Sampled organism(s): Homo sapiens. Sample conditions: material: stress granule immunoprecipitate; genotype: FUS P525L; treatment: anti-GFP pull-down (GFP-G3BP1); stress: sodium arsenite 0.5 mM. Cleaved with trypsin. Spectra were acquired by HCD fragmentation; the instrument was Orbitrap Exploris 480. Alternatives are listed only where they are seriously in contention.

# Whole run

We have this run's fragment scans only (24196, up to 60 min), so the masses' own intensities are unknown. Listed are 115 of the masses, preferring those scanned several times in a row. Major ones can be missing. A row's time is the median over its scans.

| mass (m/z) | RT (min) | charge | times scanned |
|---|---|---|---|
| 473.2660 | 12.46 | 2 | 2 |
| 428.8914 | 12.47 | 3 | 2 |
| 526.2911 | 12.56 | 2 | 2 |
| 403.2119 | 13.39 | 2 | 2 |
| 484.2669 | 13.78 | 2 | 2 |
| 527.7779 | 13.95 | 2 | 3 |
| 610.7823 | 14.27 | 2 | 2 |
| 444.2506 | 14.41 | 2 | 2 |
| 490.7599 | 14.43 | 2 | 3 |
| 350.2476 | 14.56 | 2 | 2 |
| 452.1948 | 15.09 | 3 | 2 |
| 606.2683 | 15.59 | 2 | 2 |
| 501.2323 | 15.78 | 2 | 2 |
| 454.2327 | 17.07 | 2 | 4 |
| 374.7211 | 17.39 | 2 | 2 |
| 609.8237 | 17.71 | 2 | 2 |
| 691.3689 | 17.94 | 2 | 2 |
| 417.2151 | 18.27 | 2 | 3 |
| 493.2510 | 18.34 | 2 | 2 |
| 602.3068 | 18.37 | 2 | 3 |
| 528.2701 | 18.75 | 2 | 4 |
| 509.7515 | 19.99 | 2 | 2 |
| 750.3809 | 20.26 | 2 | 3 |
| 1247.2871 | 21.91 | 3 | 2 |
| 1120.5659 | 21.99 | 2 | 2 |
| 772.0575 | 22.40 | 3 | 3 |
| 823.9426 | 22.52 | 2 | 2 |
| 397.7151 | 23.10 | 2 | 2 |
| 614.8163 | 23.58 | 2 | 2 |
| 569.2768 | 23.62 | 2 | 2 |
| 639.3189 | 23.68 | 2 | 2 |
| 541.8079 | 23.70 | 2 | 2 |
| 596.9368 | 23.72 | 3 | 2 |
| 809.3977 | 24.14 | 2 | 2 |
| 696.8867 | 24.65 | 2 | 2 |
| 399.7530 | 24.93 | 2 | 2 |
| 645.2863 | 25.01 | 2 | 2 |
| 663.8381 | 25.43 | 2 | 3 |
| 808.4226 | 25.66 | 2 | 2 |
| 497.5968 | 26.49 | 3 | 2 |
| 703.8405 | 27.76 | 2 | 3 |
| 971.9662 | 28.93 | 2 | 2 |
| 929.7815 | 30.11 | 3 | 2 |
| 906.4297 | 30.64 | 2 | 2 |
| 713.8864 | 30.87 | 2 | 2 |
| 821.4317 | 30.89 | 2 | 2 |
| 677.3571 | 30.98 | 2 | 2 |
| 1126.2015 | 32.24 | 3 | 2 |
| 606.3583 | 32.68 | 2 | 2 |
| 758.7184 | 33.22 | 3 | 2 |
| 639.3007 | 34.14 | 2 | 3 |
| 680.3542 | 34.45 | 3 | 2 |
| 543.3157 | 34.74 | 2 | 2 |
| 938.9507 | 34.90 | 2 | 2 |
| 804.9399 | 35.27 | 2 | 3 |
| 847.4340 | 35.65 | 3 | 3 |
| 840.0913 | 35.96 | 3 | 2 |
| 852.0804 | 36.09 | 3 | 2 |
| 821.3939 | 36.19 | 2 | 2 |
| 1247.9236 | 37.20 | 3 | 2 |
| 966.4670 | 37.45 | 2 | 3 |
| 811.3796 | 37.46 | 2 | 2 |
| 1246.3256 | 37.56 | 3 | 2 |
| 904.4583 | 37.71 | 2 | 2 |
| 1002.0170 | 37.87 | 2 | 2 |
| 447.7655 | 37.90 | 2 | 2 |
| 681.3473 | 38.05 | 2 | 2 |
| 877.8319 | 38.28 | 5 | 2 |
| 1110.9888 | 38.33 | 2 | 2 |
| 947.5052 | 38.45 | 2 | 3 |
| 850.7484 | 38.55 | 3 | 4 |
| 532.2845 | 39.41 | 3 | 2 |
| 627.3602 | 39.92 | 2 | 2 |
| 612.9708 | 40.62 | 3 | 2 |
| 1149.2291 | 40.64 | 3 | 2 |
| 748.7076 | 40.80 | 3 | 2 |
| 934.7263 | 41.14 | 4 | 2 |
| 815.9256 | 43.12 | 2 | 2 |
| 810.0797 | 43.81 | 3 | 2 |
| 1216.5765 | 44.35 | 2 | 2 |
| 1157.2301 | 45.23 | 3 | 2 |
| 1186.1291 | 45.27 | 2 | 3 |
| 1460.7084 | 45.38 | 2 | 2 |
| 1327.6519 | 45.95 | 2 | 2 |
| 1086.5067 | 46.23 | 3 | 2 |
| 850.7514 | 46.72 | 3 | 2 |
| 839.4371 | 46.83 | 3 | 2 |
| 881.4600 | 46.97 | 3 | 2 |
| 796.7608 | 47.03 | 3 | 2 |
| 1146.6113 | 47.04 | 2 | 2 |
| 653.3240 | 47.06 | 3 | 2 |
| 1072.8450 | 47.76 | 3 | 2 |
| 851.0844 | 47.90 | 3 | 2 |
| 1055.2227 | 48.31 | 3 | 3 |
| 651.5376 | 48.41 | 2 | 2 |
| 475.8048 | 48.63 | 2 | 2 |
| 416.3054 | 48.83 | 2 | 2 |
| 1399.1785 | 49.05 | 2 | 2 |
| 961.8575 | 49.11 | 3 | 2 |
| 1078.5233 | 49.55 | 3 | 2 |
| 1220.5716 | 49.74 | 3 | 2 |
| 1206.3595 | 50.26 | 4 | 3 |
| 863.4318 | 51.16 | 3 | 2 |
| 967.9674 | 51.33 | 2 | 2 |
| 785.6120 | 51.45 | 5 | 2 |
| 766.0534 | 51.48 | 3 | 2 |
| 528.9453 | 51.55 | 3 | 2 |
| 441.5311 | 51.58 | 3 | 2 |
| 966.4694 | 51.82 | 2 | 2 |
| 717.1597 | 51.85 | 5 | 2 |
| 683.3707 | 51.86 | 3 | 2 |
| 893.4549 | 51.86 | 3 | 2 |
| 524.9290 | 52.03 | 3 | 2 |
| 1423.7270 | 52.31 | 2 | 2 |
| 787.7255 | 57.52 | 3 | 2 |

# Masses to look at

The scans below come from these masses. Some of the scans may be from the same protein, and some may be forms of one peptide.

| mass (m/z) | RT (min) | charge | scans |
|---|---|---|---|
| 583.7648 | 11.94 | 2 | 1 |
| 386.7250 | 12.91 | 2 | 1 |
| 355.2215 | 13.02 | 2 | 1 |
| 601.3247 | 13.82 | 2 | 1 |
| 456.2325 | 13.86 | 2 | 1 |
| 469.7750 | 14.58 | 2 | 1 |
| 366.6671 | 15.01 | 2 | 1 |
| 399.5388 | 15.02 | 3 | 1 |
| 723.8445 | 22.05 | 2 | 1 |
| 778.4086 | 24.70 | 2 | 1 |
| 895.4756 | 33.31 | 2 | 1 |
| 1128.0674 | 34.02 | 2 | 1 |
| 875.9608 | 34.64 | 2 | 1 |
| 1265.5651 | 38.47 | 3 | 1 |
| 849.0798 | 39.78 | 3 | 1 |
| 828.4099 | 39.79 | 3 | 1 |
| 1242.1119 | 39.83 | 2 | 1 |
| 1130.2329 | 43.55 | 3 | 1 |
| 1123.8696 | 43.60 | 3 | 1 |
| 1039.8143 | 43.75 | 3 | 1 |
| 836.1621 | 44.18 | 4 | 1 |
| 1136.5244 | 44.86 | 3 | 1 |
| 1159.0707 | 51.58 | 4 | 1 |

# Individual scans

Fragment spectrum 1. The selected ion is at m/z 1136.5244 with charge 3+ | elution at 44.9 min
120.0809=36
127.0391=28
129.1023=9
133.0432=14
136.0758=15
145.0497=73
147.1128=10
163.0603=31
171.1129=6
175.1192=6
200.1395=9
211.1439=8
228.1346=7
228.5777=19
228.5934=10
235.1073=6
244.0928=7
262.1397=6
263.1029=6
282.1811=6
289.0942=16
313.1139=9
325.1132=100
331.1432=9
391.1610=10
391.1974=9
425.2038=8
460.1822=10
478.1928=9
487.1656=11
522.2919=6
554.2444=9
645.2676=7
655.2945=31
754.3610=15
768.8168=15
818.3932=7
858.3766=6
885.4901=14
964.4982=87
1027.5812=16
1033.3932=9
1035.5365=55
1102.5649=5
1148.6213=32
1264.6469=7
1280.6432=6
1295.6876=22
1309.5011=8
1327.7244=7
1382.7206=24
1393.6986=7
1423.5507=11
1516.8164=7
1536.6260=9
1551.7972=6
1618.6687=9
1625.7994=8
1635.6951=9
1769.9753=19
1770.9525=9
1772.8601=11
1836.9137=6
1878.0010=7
Fragment ions: 147.1128 = y1, 262.1397 = y2, 425.2038 = y3, 554.2444 = y4, 655.2945 = y5, 754.3610 = y6, 964.4982 = y8, 1035.5365 = y9, 1148.6213 = y10, 1295.6876 = y11, 1382.7206 = y12, 1625.7994 = y14, 1772.8601 = y15, 171.1129 = b2, 331.1432 = b3, 645.2676 = b6, 1033.3932 = b10, 1309.5011 = b12, 1423.5507 = b13, 1536.6260 = b14, 1635.6951 = b15, 129.1023 = y1-H2O, 1618.6687 = b15-NH3, 200.1395 = int(NL-CO), 211.1439 = int(PL), 228.1346 = int(NL), 235.1073 = int(SF), 244.0928 = int(EN), 263.1029 = int(FD), 282.1811 = int(LAP), 289.0942 = int(C[Carbamidomethyl]Q), 391.1610 = int(FEN), 478.1928 = int(FDQS), 120.0809 = F immonium, 133.0432 = C(cam) immonium, 136.0758 = Y immonium
Proposed peptides:
  AVC[Carbamidomethyl]QGEGDDTFENLVFDQSFLAPLVTEYDK, 99%
Source protein: Sodium channel and clathrin linker 1 (SCLT1, Q96NL6)

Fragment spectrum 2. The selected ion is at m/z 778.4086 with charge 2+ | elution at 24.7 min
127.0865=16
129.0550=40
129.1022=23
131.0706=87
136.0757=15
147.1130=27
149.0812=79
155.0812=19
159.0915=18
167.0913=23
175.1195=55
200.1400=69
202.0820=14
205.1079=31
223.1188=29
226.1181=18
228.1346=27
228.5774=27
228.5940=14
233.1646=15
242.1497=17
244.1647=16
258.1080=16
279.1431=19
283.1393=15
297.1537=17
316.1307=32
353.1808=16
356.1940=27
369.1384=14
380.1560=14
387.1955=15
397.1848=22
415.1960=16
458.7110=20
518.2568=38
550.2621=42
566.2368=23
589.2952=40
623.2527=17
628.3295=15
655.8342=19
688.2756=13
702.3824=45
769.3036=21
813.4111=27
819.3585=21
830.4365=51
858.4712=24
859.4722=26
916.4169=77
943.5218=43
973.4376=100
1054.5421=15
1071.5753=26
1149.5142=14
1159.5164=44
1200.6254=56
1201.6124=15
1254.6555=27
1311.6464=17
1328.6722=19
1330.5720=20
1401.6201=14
Fragment ions: 147.1130 = y1, 518.2568 = y4, 589.2952 = y5, 702.3824 = y6, 830.4365 = y7, 943.5218 = y8, 1071.5753 = y9, 1200.6254 = y10, 1328.6722 = y11, 228.1346 = b2, 356.1940 = b3, 129.1022 = y1-H2O, 813.4111 = y7-NH3, 1311.6464 = y11-NH3, 655.8342 = y11-H2O++, 200.1400 = a2
Proposed peptides:
  NLQEQLQLANQEK, 99%
Source protein: Sodium channel and clathrin linker 1 (SCLT1, Q96NL6)

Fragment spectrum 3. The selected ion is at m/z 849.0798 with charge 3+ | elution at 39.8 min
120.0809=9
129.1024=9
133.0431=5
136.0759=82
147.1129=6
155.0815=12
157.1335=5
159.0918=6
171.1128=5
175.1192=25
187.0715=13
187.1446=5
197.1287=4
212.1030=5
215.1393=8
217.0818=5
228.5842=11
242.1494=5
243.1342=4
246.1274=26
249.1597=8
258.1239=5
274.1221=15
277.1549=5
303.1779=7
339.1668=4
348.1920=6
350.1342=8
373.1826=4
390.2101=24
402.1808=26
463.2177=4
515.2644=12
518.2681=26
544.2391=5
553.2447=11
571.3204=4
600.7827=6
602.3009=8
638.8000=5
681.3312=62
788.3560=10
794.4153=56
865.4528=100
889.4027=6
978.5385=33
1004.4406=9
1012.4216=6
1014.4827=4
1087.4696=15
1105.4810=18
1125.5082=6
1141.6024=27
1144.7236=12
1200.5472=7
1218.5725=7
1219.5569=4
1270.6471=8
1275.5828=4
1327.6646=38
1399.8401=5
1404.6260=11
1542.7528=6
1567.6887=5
Fragment ions: 175.1192 = y1, 303.1779 = y2, 390.2101 = y3, 518.2681 = y4, 681.3312 = y5, 794.4153 = y6, 865.4528 = y7, 978.5385 = y8, 1141.6024 = y9, 1270.6471 = y10, 1327.6646 = y11, 274.1221 = b2, 402.1808 = b3, 515.2644 = b4, 602.3009 = b5, 788.3560 = b7, 889.4027 = b8, 1004.4406 = b9, 1105.4810 = b10, 1218.5725 = b11, 1275.5828 = b12, 1404.6260 = b13, 1567.6887 = b14, 373.1826 = y3-NH3, 1087.4696 = b10-H2O, 1200.5472 = b11-H2O, 133.0431 = a1, 246.1274 = a2, 171.1128 = int(IG), 187.0715 = int(GE), 187.1446 = int(TI-CO), 197.1287 = int(TI-H2O), 215.1393 = int(TI), 217.0818 = int(TD), 242.1494 = int(IQ), 249.1597 = int(YI-CO), 277.1549 = int(YI), 348.1920 = int(YIA), 350.1342 = int(GEY), 463.2177 = int(IGEY), 136.0759 = Y immonium
Proposed peptides:
  C[Carbamidomethyl]IQLSGETDTIGEYIALYQSQR, 99%
Source protein: Golgin subfamily A member 2 (GOLGA2, Q08379)

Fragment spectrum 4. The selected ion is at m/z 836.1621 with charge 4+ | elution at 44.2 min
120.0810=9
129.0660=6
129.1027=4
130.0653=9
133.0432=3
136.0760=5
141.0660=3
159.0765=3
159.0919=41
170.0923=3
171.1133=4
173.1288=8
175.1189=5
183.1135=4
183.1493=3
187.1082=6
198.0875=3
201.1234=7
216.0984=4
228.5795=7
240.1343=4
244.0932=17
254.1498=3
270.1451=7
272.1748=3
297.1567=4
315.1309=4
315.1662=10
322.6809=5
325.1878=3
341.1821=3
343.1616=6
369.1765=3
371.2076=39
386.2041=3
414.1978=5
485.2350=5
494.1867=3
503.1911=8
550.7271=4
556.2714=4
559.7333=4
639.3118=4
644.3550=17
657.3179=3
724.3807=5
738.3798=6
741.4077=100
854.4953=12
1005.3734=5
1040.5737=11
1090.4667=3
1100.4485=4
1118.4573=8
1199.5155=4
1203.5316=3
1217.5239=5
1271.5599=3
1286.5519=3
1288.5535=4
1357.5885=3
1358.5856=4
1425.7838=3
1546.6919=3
Fragment ions: 175.1189 = y1, 644.3550 = y5, 322.6809 = y5++, 741.4077 = y6, 371.2076 = y6++, 854.4953 = y7, 1040.5737 = y8, 129.0660 = b2, 244.0932 = b3, 343.1616 = b4, 414.1978 = b5, 485.2350 = b6, 556.2714 = b7, 657.3179 = b8, 724.3807 = y6-NH3, 639.3118 = b8-H2O, 738.3798 = b9-H2O, 216.0984 = a3, 315.1662 = a4, 386.2041 = a5, 171.1133 = int(VA), 173.1288 = int(TV-CO), 183.1135 = int(TV-H2O), 201.1234 = int(TV), 503.1911 = int(C[Carbamidomethyl]EVN), 120.0810 = F immonium, 133.0432 = C(cam) immonium, 159.0919 = W immonium
Proposed peptides:
  GADVAAATVLTFLDSHC[Carbamidomethyl]EVNTEWLPPMLQR, 90%
Source protein: Polypeptide N-acetylgalactosaminyltransferase 16 (GALNT16, Q8N428)

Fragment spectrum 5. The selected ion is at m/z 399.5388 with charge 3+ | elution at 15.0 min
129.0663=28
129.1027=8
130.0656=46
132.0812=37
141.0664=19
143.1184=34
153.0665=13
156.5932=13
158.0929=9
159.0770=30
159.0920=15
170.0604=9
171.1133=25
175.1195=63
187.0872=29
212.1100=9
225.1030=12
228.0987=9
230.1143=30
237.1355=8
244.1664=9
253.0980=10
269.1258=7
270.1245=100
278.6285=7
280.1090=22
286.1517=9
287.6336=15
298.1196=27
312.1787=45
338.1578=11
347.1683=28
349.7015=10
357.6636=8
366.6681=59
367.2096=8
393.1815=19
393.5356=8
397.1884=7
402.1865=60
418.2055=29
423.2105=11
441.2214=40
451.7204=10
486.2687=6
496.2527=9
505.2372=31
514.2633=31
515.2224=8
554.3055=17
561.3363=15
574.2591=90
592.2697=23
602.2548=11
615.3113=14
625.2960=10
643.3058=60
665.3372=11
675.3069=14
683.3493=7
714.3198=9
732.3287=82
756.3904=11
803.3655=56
Fragment ions: 175.1195 = y1, 312.1787 = y2, 156.5932 = y2++, 441.2214 = y3, 554.3055 = y4, 683.3493 = y5, 286.1517 = b2, 514.2633 = b4, 643.3058 = b5, 756.3904 = b6, 158.0929 = y1-NH3, 423.2105 = y3-H2O, 212.1100 = y3-H2O++, 665.3372 = y5-H2O, 269.1258 = b2-NH3, 367.2096 = b3-H2O, 496.2527 = b4-H2O, 625.2960 = b5-H2O, 486.2687 = a4, 615.3113 = a5, 393.5356 = p-H2O+++
Proposed peptides:
  ERVEELEHR, 99%
Source protein: Golgin subfamily A member 2 (GOLGA2, Q08379)

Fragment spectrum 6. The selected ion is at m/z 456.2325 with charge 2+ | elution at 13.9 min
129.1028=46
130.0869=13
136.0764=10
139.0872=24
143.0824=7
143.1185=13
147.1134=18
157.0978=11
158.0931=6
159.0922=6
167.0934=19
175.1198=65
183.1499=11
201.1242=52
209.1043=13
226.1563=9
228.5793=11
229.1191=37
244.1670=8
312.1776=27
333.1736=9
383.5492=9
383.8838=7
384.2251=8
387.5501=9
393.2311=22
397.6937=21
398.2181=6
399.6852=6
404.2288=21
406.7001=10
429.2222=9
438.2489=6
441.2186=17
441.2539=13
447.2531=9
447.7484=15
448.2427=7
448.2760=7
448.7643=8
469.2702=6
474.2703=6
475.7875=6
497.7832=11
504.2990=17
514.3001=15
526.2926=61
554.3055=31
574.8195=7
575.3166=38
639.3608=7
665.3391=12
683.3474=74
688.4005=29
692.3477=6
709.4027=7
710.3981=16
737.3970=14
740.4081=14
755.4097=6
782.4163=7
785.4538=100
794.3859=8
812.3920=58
Against scan 5, the neutral mass is about 285.14 Da lighter. Shared peaks include scan 5's y1, y2, y3, y4 and y5. Moved by the same mass: scan 5's b4 to 229.1191 (b2 here).
Fragment ions: 175.1198 = y1, 312.1776 = y2, 441.2186 = y3, 554.3055 = y4, 683.3474 = y5, 812.3920 = y6, 406.7001 = y6++, 229.1191 = b2, 158.0931 = y1-NH3, 665.3391 = y5-H2O, 333.1736 = y5-H2O++, 794.3859 = y6-H2O, 397.6937 = y6-H2O++, 201.1242 = a2
Proposed peptides:
  VEELEHR, 99%
Source protein: Golgin subfamily A member 2 (GOLGA2, Q08379)

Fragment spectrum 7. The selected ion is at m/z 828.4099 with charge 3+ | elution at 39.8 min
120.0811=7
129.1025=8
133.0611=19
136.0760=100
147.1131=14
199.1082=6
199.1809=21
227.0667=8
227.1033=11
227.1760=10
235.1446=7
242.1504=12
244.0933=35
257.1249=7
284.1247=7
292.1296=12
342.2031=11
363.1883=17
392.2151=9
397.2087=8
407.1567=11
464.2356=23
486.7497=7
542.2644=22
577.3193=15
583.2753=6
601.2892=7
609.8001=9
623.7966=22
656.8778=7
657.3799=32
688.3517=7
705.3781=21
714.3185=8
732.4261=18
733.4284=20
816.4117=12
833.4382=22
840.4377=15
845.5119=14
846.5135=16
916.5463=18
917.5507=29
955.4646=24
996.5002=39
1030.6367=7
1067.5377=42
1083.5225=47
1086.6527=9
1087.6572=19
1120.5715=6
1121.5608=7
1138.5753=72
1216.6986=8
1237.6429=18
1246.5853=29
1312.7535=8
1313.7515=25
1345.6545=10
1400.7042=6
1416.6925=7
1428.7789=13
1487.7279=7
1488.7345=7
Fragment ions: 147.1131 = y1, 363.1883 = y3, 464.2356 = y4, 577.3193 = y5, 705.3781 = y6, 833.4382 = y7, 996.5002 = y8, 1067.5377 = y9, 1138.5753 = y10, 1237.6429 = y11, 1400.7042 = y12, 1120.5715 = y19++, 244.0933 = b2, 407.1567 = b3, 714.3185 = b6, 955.4646 = b8, 1083.5225 = b9, 542.2644 = b9++, 1246.5853 = b10, 623.7966 = b10++, 1345.6545 = b11, 1416.6925 = b12, 1487.7279 = b13, 129.1025 = y1-H2O, 688.3517 = y6-NH3, 816.4117 = y7-NH3, 227.0667 = b2-NH3, 242.1504 = int(LQ), 257.1249 = int(QQ), 292.1296 = int(QY), 136.0760 = Y immonium, 1488.7345 = b13 isotope
Proposed peptides:
  DQYLGHLQQYVAAYQQLTSEK, 99%
Source protein: Golgin subfamily A member 2 (GOLGA2, Q08379)
Probably co-isolated: ILDPEGLALGAVIASSK, charge 2, m/z 827.47; its peaks: 227.1760 = b2, 342.2031 = b3, 392.2151 = y4, 732.4261 = y8, 845.5119 = y9, 916.5463 = y10, 1086.6527 = y12, 1312.7535 = y14

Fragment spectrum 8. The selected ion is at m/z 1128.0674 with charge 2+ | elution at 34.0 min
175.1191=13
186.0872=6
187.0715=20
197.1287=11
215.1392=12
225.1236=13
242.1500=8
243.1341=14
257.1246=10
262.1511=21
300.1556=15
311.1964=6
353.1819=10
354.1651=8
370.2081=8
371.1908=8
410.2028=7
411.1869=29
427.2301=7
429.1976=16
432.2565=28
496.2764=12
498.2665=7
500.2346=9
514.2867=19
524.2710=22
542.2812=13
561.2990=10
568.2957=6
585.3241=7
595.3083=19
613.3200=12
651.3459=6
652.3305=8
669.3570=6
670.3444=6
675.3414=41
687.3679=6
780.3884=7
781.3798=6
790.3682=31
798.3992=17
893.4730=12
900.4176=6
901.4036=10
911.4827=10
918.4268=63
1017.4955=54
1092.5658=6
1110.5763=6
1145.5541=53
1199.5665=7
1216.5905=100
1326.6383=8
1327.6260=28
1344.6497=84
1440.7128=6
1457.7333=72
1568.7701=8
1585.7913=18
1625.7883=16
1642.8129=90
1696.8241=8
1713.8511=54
Fragment ions: 175.1191 = y1, 262.1511 = y2, 432.2565 = y4, 561.2990 = y5, 675.3414 = y6, 790.3682 = y7, 918.4268 = y8, 1017.4955 = y9, 1145.5541 = y10, 1216.5905 = y11, 1344.6497 = y12, 1457.7333 = y13, 1585.7913 = y14, 1642.8129 = y15, 1713.8511 = y16, 243.1341 = b2, 429.1976 = b4, 542.2812 = b5, 613.3200 = b6, 670.3444 = b7, 798.3992 = b8, 911.4827 = b9, 1110.5763 = b11, 900.4176 = y8-H2O, 901.4036 = y8-NH3, 1199.5665 = y11-NH3, 1326.6383 = y12-H2O, 1327.6260 = y12-NH3, 1440.7128 = y13-NH3, 1568.7701 = y14-NH3, 1625.7883 = y15-NH3, 1696.8241 = y16-NH3, 225.1236 = b2-H2O, 354.1651 = b3-H2O, 411.1869 = b4-H2O, 524.2710 = b5-H2O, 595.3083 = b6-H2O, 652.3305 = b7-H2O, 780.3884 = b8-H2O, 781.3798 = b8-NH3, 893.4730 = b9-H2O, 1092.5658 = b11-H2O, 215.1392 = a2, 514.2867 = a5, 585.3241 = a6, 186.0872 = int(GQ), 187.0715 = int(EG), 242.1500 = int(QL), 257.1246 = int(AGQ), 300.1556 = int(LEG), 370.2081 = int(QLQ), 371.1908 = int(EGLA), 427.2301 = int(GQLQ)
Proposed peptides:
  ELEGLAGQLQAQVQDNEGLSR, 99%
Source protein: Golgin subfamily A member 2 (GOLGA2, Q08379)

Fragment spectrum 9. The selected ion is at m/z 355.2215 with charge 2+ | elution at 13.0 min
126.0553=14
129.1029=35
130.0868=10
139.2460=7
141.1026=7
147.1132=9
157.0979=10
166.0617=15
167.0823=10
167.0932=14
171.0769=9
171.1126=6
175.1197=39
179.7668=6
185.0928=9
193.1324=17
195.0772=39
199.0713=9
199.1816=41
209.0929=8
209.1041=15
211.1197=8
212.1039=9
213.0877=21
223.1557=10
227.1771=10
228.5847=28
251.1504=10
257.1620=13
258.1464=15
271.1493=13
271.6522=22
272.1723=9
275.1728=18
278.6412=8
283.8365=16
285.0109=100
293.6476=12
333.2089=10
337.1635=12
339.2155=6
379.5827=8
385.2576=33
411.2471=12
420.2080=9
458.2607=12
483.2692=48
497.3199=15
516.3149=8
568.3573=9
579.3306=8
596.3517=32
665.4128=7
Fragment ions: 175.1197 = y1, 272.1723 = y2, 483.2692 = y5, 596.3517 = y6, 227.1771 = b2, 579.3306 = y6-NH3, 199.1816 = a2, 212.1039 = int(GGP)
Proposed peptides:
  LLGGPPR, 85%
  anything else, 15%
Source protein: Metaxin-1 (MTX1, Q13505)

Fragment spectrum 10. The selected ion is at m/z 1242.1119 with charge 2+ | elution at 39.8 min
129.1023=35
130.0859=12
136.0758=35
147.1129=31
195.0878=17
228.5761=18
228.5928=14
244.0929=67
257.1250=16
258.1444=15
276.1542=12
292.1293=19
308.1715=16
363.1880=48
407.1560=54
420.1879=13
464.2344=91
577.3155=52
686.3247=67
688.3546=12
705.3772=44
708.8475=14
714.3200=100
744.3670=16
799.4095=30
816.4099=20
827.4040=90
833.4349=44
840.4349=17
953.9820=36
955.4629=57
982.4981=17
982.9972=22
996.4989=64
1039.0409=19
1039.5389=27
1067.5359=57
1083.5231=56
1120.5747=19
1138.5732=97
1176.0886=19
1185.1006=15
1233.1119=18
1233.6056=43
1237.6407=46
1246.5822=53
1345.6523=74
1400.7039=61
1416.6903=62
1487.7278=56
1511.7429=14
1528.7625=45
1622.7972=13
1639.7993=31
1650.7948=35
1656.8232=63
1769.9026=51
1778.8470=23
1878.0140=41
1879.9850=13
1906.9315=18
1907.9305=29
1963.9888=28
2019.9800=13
Same neutral mass as scan 7, in a different charge state and at about the same time. Shared peaks include scan 7's y6, y7, y8, y9, y10, y11, y12 and y19++.
Fragment ions: 147.1129 = y1, 276.1542 = y2, 363.1880 = y3, 464.2344 = y4, 577.3155 = y5, 705.3772 = y6, 833.4349 = y7, 996.4989 = y8, 1067.5359 = y9, 1138.5732 = y10, 1237.6407 = y11, 1400.7039 = y12, 1528.7625 = y13, 1656.8232 = y14, 1769.9026 = y15, 953.9820 = y16++, 1963.9888 = y17, 982.4981 = y17++, 1039.0409 = y18++, 1120.5747 = y19++, 244.0929 = b2, 407.1560 = b3, 714.3200 = b6, 827.4040 = b7, 955.4629 = b8, 1083.5231 = b9, 1246.5822 = b10, 1345.6523 = b11, 1416.6903 = b12, 708.8475 = b12++, 1487.7278 = b13, 744.3670 = b13++, 1650.7948 = b14, 1778.8470 = b15, 2019.9800 = b17, 129.1023 = y1-H2O, 130.0859 = y1-NH3, 258.1444 = y2-H2O, 688.3546 = y6-NH3, 816.4099 = y7-NH3, 1511.7429 = y13-NH3, 1639.7993 = y14-NH3, 1176.0886 = y20-NH3++, 686.3247 = a6, 799.4095 = a7, 1622.7972 = a14, 1233.1119 = p-H2O++, 1233.6056 = p-NH3++, 195.0878 = int(GH), 257.1250 = int(QQ), 292.1293 = int(QY), 308.1715 = int(LGH), 420.1879 = int(QQY), 136.0758 = Y immonium, 982.9972 = y17++ isotope, 1039.5389 = y18++ isotope
Proposed peptides:
  DQYLGHLQQYVAAYQQLTSEK, 99%
Source protein: Golgin subfamily A member 2 (GOLGA2, Q08379)

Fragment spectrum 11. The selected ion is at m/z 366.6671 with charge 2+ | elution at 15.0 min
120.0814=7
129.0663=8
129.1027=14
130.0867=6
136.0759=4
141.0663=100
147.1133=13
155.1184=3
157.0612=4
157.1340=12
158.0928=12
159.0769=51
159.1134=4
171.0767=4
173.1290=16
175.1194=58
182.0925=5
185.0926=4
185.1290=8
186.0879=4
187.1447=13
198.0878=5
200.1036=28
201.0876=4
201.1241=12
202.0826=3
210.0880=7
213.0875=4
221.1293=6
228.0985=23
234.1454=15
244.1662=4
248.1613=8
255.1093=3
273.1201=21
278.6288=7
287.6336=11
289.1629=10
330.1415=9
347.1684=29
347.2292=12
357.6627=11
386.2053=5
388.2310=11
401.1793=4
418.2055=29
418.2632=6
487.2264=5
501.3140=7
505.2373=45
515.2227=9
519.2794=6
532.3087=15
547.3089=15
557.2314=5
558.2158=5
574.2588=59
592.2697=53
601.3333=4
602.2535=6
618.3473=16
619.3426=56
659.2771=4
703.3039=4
Fragment ions: 175.1194 = y1, 347.1684 = y3, 418.2055 = y4, 558.2158 = b7, 158.0928 = y1-NH3, 273.1201 = y2-NH3, 330.1415 = y3-NH3, 401.1793 = y4-NH3, 357.6627 = p-H2O++
Proposed peptides:
  DGAAAGDR, 85%
  anything else, 15%
Source protein: Gap junction gamma-2 protein (GJC2, Q5T442)

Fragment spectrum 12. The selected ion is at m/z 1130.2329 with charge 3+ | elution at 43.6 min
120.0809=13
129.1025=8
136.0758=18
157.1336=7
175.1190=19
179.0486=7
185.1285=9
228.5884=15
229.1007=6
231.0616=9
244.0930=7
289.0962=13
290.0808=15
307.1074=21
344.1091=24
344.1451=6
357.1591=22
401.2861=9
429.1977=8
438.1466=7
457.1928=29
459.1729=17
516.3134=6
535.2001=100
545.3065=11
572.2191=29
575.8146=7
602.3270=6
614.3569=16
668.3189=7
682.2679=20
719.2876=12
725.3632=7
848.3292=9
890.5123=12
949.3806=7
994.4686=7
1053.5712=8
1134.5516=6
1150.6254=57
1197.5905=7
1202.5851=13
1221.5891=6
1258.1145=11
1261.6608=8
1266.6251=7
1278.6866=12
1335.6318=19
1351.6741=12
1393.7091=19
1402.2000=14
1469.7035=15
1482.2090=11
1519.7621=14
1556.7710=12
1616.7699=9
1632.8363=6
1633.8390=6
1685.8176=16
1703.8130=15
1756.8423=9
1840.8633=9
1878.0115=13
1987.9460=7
Fragment ions: 175.1190 = y1, 401.2861 = y3, 516.3134 = y4, 890.5123 = y8, 1053.5712 = y9, 1150.6254 = y10, 575.8146 = y10++, 1278.6866 = y11, 1393.7091 = y12, 1556.7710 = y13, 1685.8176 = y14, 1756.8423 = y15, 545.3065 = b6, 602.3270 = b7, 1134.5516 = b13, 1221.5891 = b14, 1335.6318 = b16, 1519.7621 = b18, 1632.8363 = b19, 1261.6608 = y11-NH3, 120.0809 = F immonium, 136.0758 = Y immonium, 1633.8390 = b19 isotope
Proposed peptides:
  GPPPPVGPAGSGYSGGLALAEYDQPYGGFLDILR, 98%
Source protein: Cyclin-G-associated kinase (GAK, O14976)
Probably co-isolated: LADQC[Carbamidomethyl]TGLQGFLVFHSFGGGTGSGFTSLLMER, charge 3, m/z 1130.88; its peaks: 185.1285 = b2, 1197.5905 = y11, 1469.7035 = y15, 1616.7699 = y16, 1703.8130 = y17, 1840.8633 = y18

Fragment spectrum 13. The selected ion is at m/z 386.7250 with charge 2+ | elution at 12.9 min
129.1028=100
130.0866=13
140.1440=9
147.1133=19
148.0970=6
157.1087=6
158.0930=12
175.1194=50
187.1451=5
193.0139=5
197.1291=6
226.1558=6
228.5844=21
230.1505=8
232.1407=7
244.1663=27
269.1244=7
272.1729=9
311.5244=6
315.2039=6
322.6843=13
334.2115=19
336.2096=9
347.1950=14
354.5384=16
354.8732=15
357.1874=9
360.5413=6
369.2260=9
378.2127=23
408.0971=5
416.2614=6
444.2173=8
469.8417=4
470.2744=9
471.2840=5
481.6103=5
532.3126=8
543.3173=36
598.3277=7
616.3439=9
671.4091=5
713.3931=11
Fragment ions: 175.1194 = y1, 232.1407 = y2, 416.2614 = y4, 616.3439 = y6, 357.1874 = b3, 470.2744 = b4, 598.3277 = b6, 157.1087 = y1-H2O, 158.0930 = y1-NH3, 269.1244 = b2-NH3, 378.2127 = p-NH3++
Proposed peptides:
  REALAGR, 95%
Source protein: GRIP and coiled-coil domain-containing protein 1 (GCC1, Q96CN9)

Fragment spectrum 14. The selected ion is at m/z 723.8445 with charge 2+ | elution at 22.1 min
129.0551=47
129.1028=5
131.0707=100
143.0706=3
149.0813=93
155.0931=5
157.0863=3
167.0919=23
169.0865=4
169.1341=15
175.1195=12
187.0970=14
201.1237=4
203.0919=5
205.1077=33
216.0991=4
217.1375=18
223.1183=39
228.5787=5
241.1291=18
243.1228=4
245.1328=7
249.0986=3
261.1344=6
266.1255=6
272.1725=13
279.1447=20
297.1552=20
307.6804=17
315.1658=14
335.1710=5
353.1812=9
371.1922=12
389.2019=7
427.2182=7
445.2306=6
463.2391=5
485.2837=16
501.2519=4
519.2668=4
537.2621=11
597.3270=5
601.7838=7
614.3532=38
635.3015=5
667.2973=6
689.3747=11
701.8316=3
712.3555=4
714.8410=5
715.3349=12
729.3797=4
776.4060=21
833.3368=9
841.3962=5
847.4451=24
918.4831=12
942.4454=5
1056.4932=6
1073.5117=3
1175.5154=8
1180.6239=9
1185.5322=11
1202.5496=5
Fragment ions: 175.1195 = y1, 272.1725 = y2, 614.3532 = y4, 729.3797 = y5, 1073.5117 = y8, 537.2621 = y8++, 1202.5496 = y9, 601.7838 = y9++, 667.2973 = y10++, 245.1328 = b2, 833.3368 = b7, 1175.5154 = b9, 597.3270 = y4-NH3, 712.3555 = y5-NH3, 841.3962 = y6-NH3, 942.4454 = y7-NH3, 1056.4932 = y8-NH3, 1185.5322 = y9-NH3, 217.1375 = a2, 714.8410 = p-H2O++, 715.3349 = p-NH3++
Proposed peptides:
  LMENTEDWRPR, 99%
Source protein: PDZ and LIM domain protein 7 (PDLIM7, Q9NR12)

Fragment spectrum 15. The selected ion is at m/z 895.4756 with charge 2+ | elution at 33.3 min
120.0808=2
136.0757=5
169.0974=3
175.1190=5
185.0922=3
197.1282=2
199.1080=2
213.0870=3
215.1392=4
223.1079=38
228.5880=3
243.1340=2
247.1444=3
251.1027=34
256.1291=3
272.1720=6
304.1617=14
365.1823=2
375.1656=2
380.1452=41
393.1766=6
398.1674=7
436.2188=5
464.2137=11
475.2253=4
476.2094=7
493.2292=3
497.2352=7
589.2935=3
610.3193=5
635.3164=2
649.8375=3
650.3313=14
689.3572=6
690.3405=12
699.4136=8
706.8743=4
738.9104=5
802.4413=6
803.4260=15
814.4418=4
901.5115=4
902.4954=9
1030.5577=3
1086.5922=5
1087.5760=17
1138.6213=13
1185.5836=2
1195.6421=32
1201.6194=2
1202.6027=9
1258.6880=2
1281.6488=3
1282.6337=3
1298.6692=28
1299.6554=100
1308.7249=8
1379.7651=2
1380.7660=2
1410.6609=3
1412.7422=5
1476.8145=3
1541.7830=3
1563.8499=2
Fragment ions: 175.1190 = y1, 272.1720 = y2, 699.4136 = y7, 814.4418 = y8, 1138.6213 = y11, 1195.6421 = y12, 1308.7249 = y13, 1379.7651 = y14, 1476.8145 = y15, 738.9104 = y15++, 1563.8499 = y16, 393.1766 = b4-H2O, 464.2137 = b5-H2O, 199.1080 = a2, 1380.7660 = y14 isotope
Proposed peptides:
  EPSPALGPNLDGSGLLPR, 99%
Source protein: E3 ubiquitin-protein ligase TRIM56 (TRIM56, Q9BRZ2)

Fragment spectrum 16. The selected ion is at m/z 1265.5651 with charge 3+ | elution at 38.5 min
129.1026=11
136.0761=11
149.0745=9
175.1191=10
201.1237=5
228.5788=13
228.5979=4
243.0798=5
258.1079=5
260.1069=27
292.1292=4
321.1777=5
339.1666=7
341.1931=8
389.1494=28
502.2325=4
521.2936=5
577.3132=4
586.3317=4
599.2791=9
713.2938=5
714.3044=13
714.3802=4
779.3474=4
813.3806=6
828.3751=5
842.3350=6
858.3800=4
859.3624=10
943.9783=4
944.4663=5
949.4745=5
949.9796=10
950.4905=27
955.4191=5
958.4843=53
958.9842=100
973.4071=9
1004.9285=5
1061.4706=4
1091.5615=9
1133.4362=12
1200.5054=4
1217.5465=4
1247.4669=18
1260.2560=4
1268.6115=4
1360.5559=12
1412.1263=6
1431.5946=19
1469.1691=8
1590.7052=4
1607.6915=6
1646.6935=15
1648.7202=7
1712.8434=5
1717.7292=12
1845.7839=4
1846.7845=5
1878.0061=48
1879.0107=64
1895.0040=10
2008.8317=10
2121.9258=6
Fragment ions: 341.1931 = y3, 599.2791 = y5, 714.3044 = y6, 813.3806 = y7, 973.4071 = y8, 1133.4362 = y9, 1247.4669 = y10, 1360.5559 = y11, 1431.5946 = y12, 1646.6935 = y14, 1717.7292 = y15, 1845.7839 = y16, 2008.8317 = y17, 1004.9285 = y17++, 2121.9258 = y18, 1061.4706 = y18++, 1412.1263 = y24++, 260.1069 = b2, 389.1494 = b3, 502.2325 = b4, 859.3624 = b7, 129.1026 = y1-H2O, 243.0798 = b2-NH3, 713.2938 = b6-NH3, 842.3350 = b7-NH3, 955.4191 = b8-NH3, 1200.5054 = b10-NH3, 136.0761 = Y immonium, 1846.7845 = y16 isotope
Proposed peptides:
  MQELNNEINMQQTVIYQASQALNC[Carbamidomethyl]C[Carbamidomethyl]VDEEHGK, 99%
Source protein: Anillin (ANLN, Q9NQW6)

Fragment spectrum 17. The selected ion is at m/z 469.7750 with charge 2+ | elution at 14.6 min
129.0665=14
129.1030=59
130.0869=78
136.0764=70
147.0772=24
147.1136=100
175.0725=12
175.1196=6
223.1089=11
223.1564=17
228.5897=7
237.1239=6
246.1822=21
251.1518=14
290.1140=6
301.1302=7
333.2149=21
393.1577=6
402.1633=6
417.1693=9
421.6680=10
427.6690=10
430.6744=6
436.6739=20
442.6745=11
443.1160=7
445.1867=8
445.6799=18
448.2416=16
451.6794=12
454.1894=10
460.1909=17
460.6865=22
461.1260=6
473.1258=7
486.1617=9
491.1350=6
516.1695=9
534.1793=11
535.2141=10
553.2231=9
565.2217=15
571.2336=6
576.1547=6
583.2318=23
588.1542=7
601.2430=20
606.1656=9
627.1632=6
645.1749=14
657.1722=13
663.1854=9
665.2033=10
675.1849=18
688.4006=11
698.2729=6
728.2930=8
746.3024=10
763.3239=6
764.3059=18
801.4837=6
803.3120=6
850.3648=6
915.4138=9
Fragment ions: 147.1136 = y1, 688.4006 = y6, 801.4837 = y7, 251.1518 = b2, 129.1030 = y1-H2O, 130.0869 = y1-NH3, 223.1564 = a2
Proposed peptides:
  HLLATQQK, 90%
Source protein: Sodium channel and clathrin linker 1 (SCLT1, Q96NL6)

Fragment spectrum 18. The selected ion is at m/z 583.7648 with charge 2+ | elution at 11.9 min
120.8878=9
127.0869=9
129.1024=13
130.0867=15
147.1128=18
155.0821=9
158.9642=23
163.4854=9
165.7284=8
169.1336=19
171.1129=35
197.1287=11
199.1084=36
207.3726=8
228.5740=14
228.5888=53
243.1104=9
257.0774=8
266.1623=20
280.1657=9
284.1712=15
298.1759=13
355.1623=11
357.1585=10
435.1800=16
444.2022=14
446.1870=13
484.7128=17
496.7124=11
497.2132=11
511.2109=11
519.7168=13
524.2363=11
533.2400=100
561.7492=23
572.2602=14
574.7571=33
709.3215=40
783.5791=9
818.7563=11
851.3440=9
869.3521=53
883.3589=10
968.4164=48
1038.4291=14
Fragment ions: 147.1128 = y1, 284.1712 = y2, 444.2022 = y3, 572.2602 = y4, 709.3215 = y5, 355.1623 = y5++, 869.3521 = y6, 435.1800 = y6++, 968.4164 = y7, 484.7128 = y7++, 533.2400 = y8++, 199.1084 = b2, 298.1759 = b3, 883.3589 = b7, 129.1024 = y1-H2O, 130.0867 = y1-NH3, 266.1623 = y2-H2O, 280.1657 = b3-H2O, 171.1129 = a2, 574.7571 = p-H2O++, 169.1336 = int(PV-CO), 197.1287 = int(PV), 357.1585 = int(PVC[Carbamidomethyl])
Proposed peptides:
  TPVC[Carbamidomethyl]HQC[Carbamidomethyl]HK, 99%
Source protein: PDZ and LIM domain protein 7 (PDLIM7, Q9NR12)

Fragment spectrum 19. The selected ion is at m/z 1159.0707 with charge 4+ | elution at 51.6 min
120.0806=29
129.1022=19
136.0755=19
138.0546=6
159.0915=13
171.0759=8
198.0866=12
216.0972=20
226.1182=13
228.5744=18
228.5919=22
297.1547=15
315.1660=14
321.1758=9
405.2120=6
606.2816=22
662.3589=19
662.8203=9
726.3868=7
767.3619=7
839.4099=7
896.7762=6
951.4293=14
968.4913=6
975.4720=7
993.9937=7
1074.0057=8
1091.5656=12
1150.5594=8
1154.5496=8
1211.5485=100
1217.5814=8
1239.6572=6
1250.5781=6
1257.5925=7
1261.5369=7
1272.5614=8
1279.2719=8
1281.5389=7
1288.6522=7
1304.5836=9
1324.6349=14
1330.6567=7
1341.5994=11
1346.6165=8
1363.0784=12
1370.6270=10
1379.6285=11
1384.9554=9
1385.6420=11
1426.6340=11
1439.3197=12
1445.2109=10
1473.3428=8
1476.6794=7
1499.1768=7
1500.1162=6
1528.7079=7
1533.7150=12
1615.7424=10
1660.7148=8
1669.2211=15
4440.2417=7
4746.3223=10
Fragment ions: 662.3589 = y5, 951.4293 = y7, 1211.5485 = y9, 606.2816 = y9++, 1324.6349 = y10, 662.8203 = y10++, 1528.7079 = y12, 1615.7424 = y13, 1533.7150 = b12, 767.3619 = b12++, 1379.6285 = y24-NH3++, 1257.5925 = b21-H2O++, 405.2120 = int(SGFL), 726.3868 = int(PLLEC[Carbamidomethyl]L), 120.0806 = F immonium, 136.0755 = Y immonium, 159.0915 = W immonium
Proposed peptides:
  WNELKDEDKDLFPLLEC[Carbamidomethyl]LSSVATALQSGFLPYC[Carbamidomethyl]EPVYQR via the M+2 peak, 55%
  anything else, 45%
Source protein: Transportin-2 (TNPO2, O14787), if the peptide is right

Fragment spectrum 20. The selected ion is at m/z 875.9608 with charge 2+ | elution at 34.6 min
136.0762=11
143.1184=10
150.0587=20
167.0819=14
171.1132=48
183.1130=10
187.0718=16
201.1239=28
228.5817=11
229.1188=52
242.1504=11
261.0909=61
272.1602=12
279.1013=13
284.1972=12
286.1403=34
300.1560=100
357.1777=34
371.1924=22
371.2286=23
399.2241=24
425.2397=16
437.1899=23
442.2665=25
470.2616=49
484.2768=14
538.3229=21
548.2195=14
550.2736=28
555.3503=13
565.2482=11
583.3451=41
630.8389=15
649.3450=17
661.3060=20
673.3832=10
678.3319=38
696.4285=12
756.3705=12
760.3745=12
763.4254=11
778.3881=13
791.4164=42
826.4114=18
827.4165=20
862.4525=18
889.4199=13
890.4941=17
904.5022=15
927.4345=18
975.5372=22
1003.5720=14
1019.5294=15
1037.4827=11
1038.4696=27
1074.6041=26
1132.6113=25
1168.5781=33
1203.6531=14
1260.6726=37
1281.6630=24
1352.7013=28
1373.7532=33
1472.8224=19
Fragment ions: 150.0587 = y1, 279.1013 = y2, 756.3705 = y6, 927.4345 = y8, 1168.5781 = y10, 1281.6630 = y11, 1352.7013 = y12, 171.1132 = b2, 300.1560 = b3, 399.2241 = b4, 470.2616 = b5, 583.3451 = b6, 696.4285 = b7, 1132.6113 = b11, 1260.6726 = b12, 630.8389 = b12++, 1373.7532 = b13, 1472.8224 = b14, 261.0909 = y2-H2O, 1037.4827 = y9-H2O, 1038.4696 = y9-NH3, 143.1184 = a2, 272.1602 = a3, 371.2286 = a4, 442.2665 = a5, 555.3503 = a6, 187.0718 = int(GE), 201.1239 = int(EV-CO), 229.1188 = int(EV), 242.1504 = int(LQ), 284.1972 = int(VAL), 286.1403 = int(GEV), 357.1777 = int(GEVA), 437.1899 = int(QGNH)
Proposed peptides:
  LGEVALLQGNHQIVEM, 99%
Source protein: Coatomer subunit alpha (COPA, P53621)

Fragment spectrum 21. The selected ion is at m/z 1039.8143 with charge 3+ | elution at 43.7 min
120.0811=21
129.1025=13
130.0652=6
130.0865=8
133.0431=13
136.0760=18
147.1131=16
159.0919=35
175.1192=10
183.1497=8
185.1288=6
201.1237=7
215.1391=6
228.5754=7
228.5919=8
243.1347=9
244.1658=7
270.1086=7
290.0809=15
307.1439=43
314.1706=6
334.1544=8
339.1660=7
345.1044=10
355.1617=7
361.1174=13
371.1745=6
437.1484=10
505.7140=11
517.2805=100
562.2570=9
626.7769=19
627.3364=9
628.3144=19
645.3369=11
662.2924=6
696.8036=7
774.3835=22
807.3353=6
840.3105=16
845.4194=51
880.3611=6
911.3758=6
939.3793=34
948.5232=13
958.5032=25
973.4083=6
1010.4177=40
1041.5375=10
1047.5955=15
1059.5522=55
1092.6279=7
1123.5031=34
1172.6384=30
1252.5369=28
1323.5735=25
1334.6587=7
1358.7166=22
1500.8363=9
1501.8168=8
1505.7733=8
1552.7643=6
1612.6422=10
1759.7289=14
Fragment ions: 147.1131 = y1, 307.1439 = y2, 517.2805 = y4, 645.3369 = y5, 774.3835 = y6, 845.4194 = y7, 958.5032 = y8, 1059.5522 = y9, 1172.6384 = y10, 1358.7166 = y11, 1505.7733 = y12, 840.3105 = b7, 939.3793 = b8, 1010.4177 = b9, 505.7140 = b9++, 1123.5031 = b10, 562.2570 = b10++, 1252.5369 = b11, 626.7769 = b11++, 1323.5735 = b12, 662.2924 = b12++, 1612.6422 = b14, 1759.7289 = b15, 880.3611 = b15++, 973.4083 = b16++, 129.1025 = y1-H2O, 130.0865 = y1-NH3, 628.3144 = y5-NH3, 1041.5375 = y9-H2O, 185.1288 = int(AL), 215.1391 = int(LT), 243.1347 = int(LE), 290.0809 = int(C[Carbamidomethyl]E), 314.1706 = int(ALE), 334.1544 = int(FW), 355.1617 = int(EQP), 361.1174 = int(EAC[Carbamidomethyl]), 371.1745 = int(PIC[Carbamidomethyl]), 437.1484 = int(C[Carbamidomethyl]EF), 120.0811 = F immonium, 133.0431 = C(cam) immonium, 159.0919 = W immonium
Proposed peptides:
  TQDHDENVALEAC[Carbamidomethyl]EFWLTLAEQPIC[Carbamidomethyl]K, 99%
Source protein: Transportin-2 (TNPO2, O14787)

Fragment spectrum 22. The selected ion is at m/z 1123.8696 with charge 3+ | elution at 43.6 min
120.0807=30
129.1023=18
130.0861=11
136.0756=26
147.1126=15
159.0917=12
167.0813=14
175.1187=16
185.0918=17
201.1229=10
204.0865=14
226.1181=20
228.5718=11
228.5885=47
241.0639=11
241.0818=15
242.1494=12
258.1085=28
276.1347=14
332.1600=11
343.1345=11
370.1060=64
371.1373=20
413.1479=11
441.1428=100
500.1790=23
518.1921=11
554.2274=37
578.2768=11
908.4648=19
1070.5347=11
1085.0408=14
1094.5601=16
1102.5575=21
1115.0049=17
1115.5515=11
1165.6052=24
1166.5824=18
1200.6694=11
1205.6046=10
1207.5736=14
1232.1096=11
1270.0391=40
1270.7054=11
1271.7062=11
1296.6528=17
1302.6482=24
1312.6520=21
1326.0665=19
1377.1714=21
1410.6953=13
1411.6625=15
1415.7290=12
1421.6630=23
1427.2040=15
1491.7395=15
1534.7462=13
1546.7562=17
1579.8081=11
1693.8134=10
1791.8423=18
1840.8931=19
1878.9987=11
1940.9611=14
Fragment ions: 175.1187 = y1, 1094.5601 = y10, 1165.6052 = y11, 1302.6482 = y12, 1415.7290 = y13, 1693.8134 = y15, 1840.8931 = y16, 1312.6520 = y23++, 1377.1714 = y24++, 518.1921 = b4, 1791.8423 = b15, 1546.7562 = y27-NH3++, 371.1373 = b3-H2O, 500.1790 = b4-H2O, 242.1494 = int(ALG), 120.0807 = F immonium, 136.0756 = Y immonium
Proposed peptides:
  EMQEVETNLQEVVFDYLHATAYQNTALGR, 90%
Source protein: Mitochondrial-processing peptidase subunit beta (PMPCB, O75439)
Probably co-isolated: NNNIDAAIENIENMLTSENK, charge 2, m/z 1124.03; its peaks: 147.1126 = y1, 343.1345 = b3, 578.2768 = y5, 1421.6630 = y12, 1534.7462 = y13

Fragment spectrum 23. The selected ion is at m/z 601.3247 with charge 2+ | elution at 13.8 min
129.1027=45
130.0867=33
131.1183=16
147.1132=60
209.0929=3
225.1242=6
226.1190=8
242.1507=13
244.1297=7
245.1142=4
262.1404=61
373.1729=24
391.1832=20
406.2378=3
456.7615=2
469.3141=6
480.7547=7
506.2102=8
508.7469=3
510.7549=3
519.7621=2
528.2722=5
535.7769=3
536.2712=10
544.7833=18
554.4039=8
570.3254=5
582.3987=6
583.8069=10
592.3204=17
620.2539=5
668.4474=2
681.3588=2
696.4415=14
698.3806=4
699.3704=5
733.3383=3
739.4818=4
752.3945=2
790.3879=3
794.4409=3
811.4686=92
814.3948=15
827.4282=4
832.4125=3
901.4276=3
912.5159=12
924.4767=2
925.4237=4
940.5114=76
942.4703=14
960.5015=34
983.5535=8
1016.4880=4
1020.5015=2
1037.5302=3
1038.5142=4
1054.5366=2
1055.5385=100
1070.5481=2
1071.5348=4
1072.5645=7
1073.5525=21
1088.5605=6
Fragment ions: 147.1132 = y1, 262.1404 = y2, 391.1832 = y3, 506.2102 = y4, 620.2539 = y5, 733.3383 = y6, 960.5015 = y8, 480.7547 = y8++, 1088.5605 = y9, 544.7833 = y9++, 242.1507 = b2, 469.3141 = b4, 582.3987 = b5, 696.4415 = b6, 811.4686 = b7, 406.2378 = b7++, 940.5114 = b8, 1055.5385 = b9, 528.2722 = b9++, 129.1027 = y1-H2O, 130.0867 = y1-NH3, 244.1297 = y2-H2O, 245.1142 = y2-NH3, 373.1729 = y3-H2O, 1070.5481 = y9-H2O, 1071.5348 = y9-NH3, 535.7769 = y9-H2O++, 536.2712 = y9-NH3++, 225.1242 = b2-NH3, 794.4409 = b7-NH3, 1037.5302 = b9-H2O, 1038.5142 = b9-NH3, 519.7621 = b9-NH3++, 554.4039 = a5, 668.4474 = a6, 912.5159 = a8, 592.3204 = p-H2O++
Proposed peptides:
  LQGK[Trimethyl]INDEDK, 90%
Source protein: Heat shock cognate 71 kDa protein (HSPA8, P11142)

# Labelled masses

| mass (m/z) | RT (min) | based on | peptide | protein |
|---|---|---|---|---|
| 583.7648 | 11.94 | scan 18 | TPVC[Carbamidomethyl]HQC[Carbamidomethyl]HK | PDLIM7 |
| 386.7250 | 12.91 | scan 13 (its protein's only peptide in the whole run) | REALAGR | GCC1 (rests on one peptide) |
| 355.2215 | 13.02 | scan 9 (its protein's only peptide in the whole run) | LLGGPPR | MTX1 (rests on one peptide) |
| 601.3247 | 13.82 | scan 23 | LQGK[Trimethyl]INDEDK | HSPA8 |
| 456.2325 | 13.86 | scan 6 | VEELEHR | GOLGA2 |
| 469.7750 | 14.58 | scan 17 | HLLATQQK | SCLT1 |
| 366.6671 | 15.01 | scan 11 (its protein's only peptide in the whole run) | DGAAAGDR | GJC2 (rests on one peptide) |
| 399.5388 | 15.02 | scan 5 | ERVEELEHR | GOLGA2 |
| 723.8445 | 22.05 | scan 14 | LMENTEDWRPR | PDLIM7 |
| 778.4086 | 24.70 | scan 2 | NLQEQLQLANQEK | SCLT1 |
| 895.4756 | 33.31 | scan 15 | EPSPALGPNLDGSGLLPR | TRIM56 |
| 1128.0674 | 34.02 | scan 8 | ELEGLAGQLQAQVQDNEGLSR | GOLGA2 |
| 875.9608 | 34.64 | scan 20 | LGEVALLQGNHQIVEM | COPA |
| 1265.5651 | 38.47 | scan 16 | MQELNNEINMQQTVIYQASQALNC[Carbamidomethyl]C[Carbamidomethyl]VDEEHGK | ANLN |
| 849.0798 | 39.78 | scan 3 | C[Carbamidomethyl]IQLSGETDTIGEYIALYQSQR | GOLGA2 |
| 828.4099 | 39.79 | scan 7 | DQYLGHLQQYVAAYQQLTSEK | GOLGA2 |
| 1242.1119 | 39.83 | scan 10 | DQYLGHLQQYVAAYQQLTSEK | GOLGA2 |
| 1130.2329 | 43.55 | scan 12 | GPPPPVGPAGSGYSGGLALAEYDQPYGGFLDILR | GAK |
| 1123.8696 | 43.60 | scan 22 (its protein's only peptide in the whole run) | EMQEVETNLQEVVFDYLHATAYQNTALGR | PMPCB (rests on one peptide) |
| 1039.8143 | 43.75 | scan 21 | TQDHDENVALEAC[Carbamidomethyl]EFWLTLAEQPIC[Carbamidomethyl]K | TNPO2 |
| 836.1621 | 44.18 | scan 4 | GADVAAATVLTFLDSHC[Carbamidomethyl]EVNTEWLPPMLQR | GALNT16 |
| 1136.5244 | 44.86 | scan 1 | AVC[Carbamidomethyl]QGEGDDTFENLVFDQSFLAPLVTEYDK | SCLT1 |
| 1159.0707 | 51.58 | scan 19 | WNELKDEDKDLFPLLEC[Carbamidomethyl]LSSVATALQSGFLPYC[Carbamidomethyl]EPVYQR via the M+2 peak (uncertain) | TNPO2, if the peptide is right |

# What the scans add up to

- Scans 1, 2 and 17: 3 peptides of Sodium channel and clathrin linker 1 (SCLT1, Q96NL6). These scans cover residues 36-65, 132-144 and 579-586 of its 688 residues.
- Scans 3, 5, 6, 7, 8 and 10: 5 peptides of Golgin subfamily A member 2 (GOLGA2, Q08379). These scans cover residues 475-495, 613-633 and 824-854 of its 1002 residues.
- Scans 14 and 18: 2 peptides of PDZ and LIM domain protein 7 (PDLIM7, Q9NR12). These scans cover residues 148-158 and 279-287 of its 457 residues.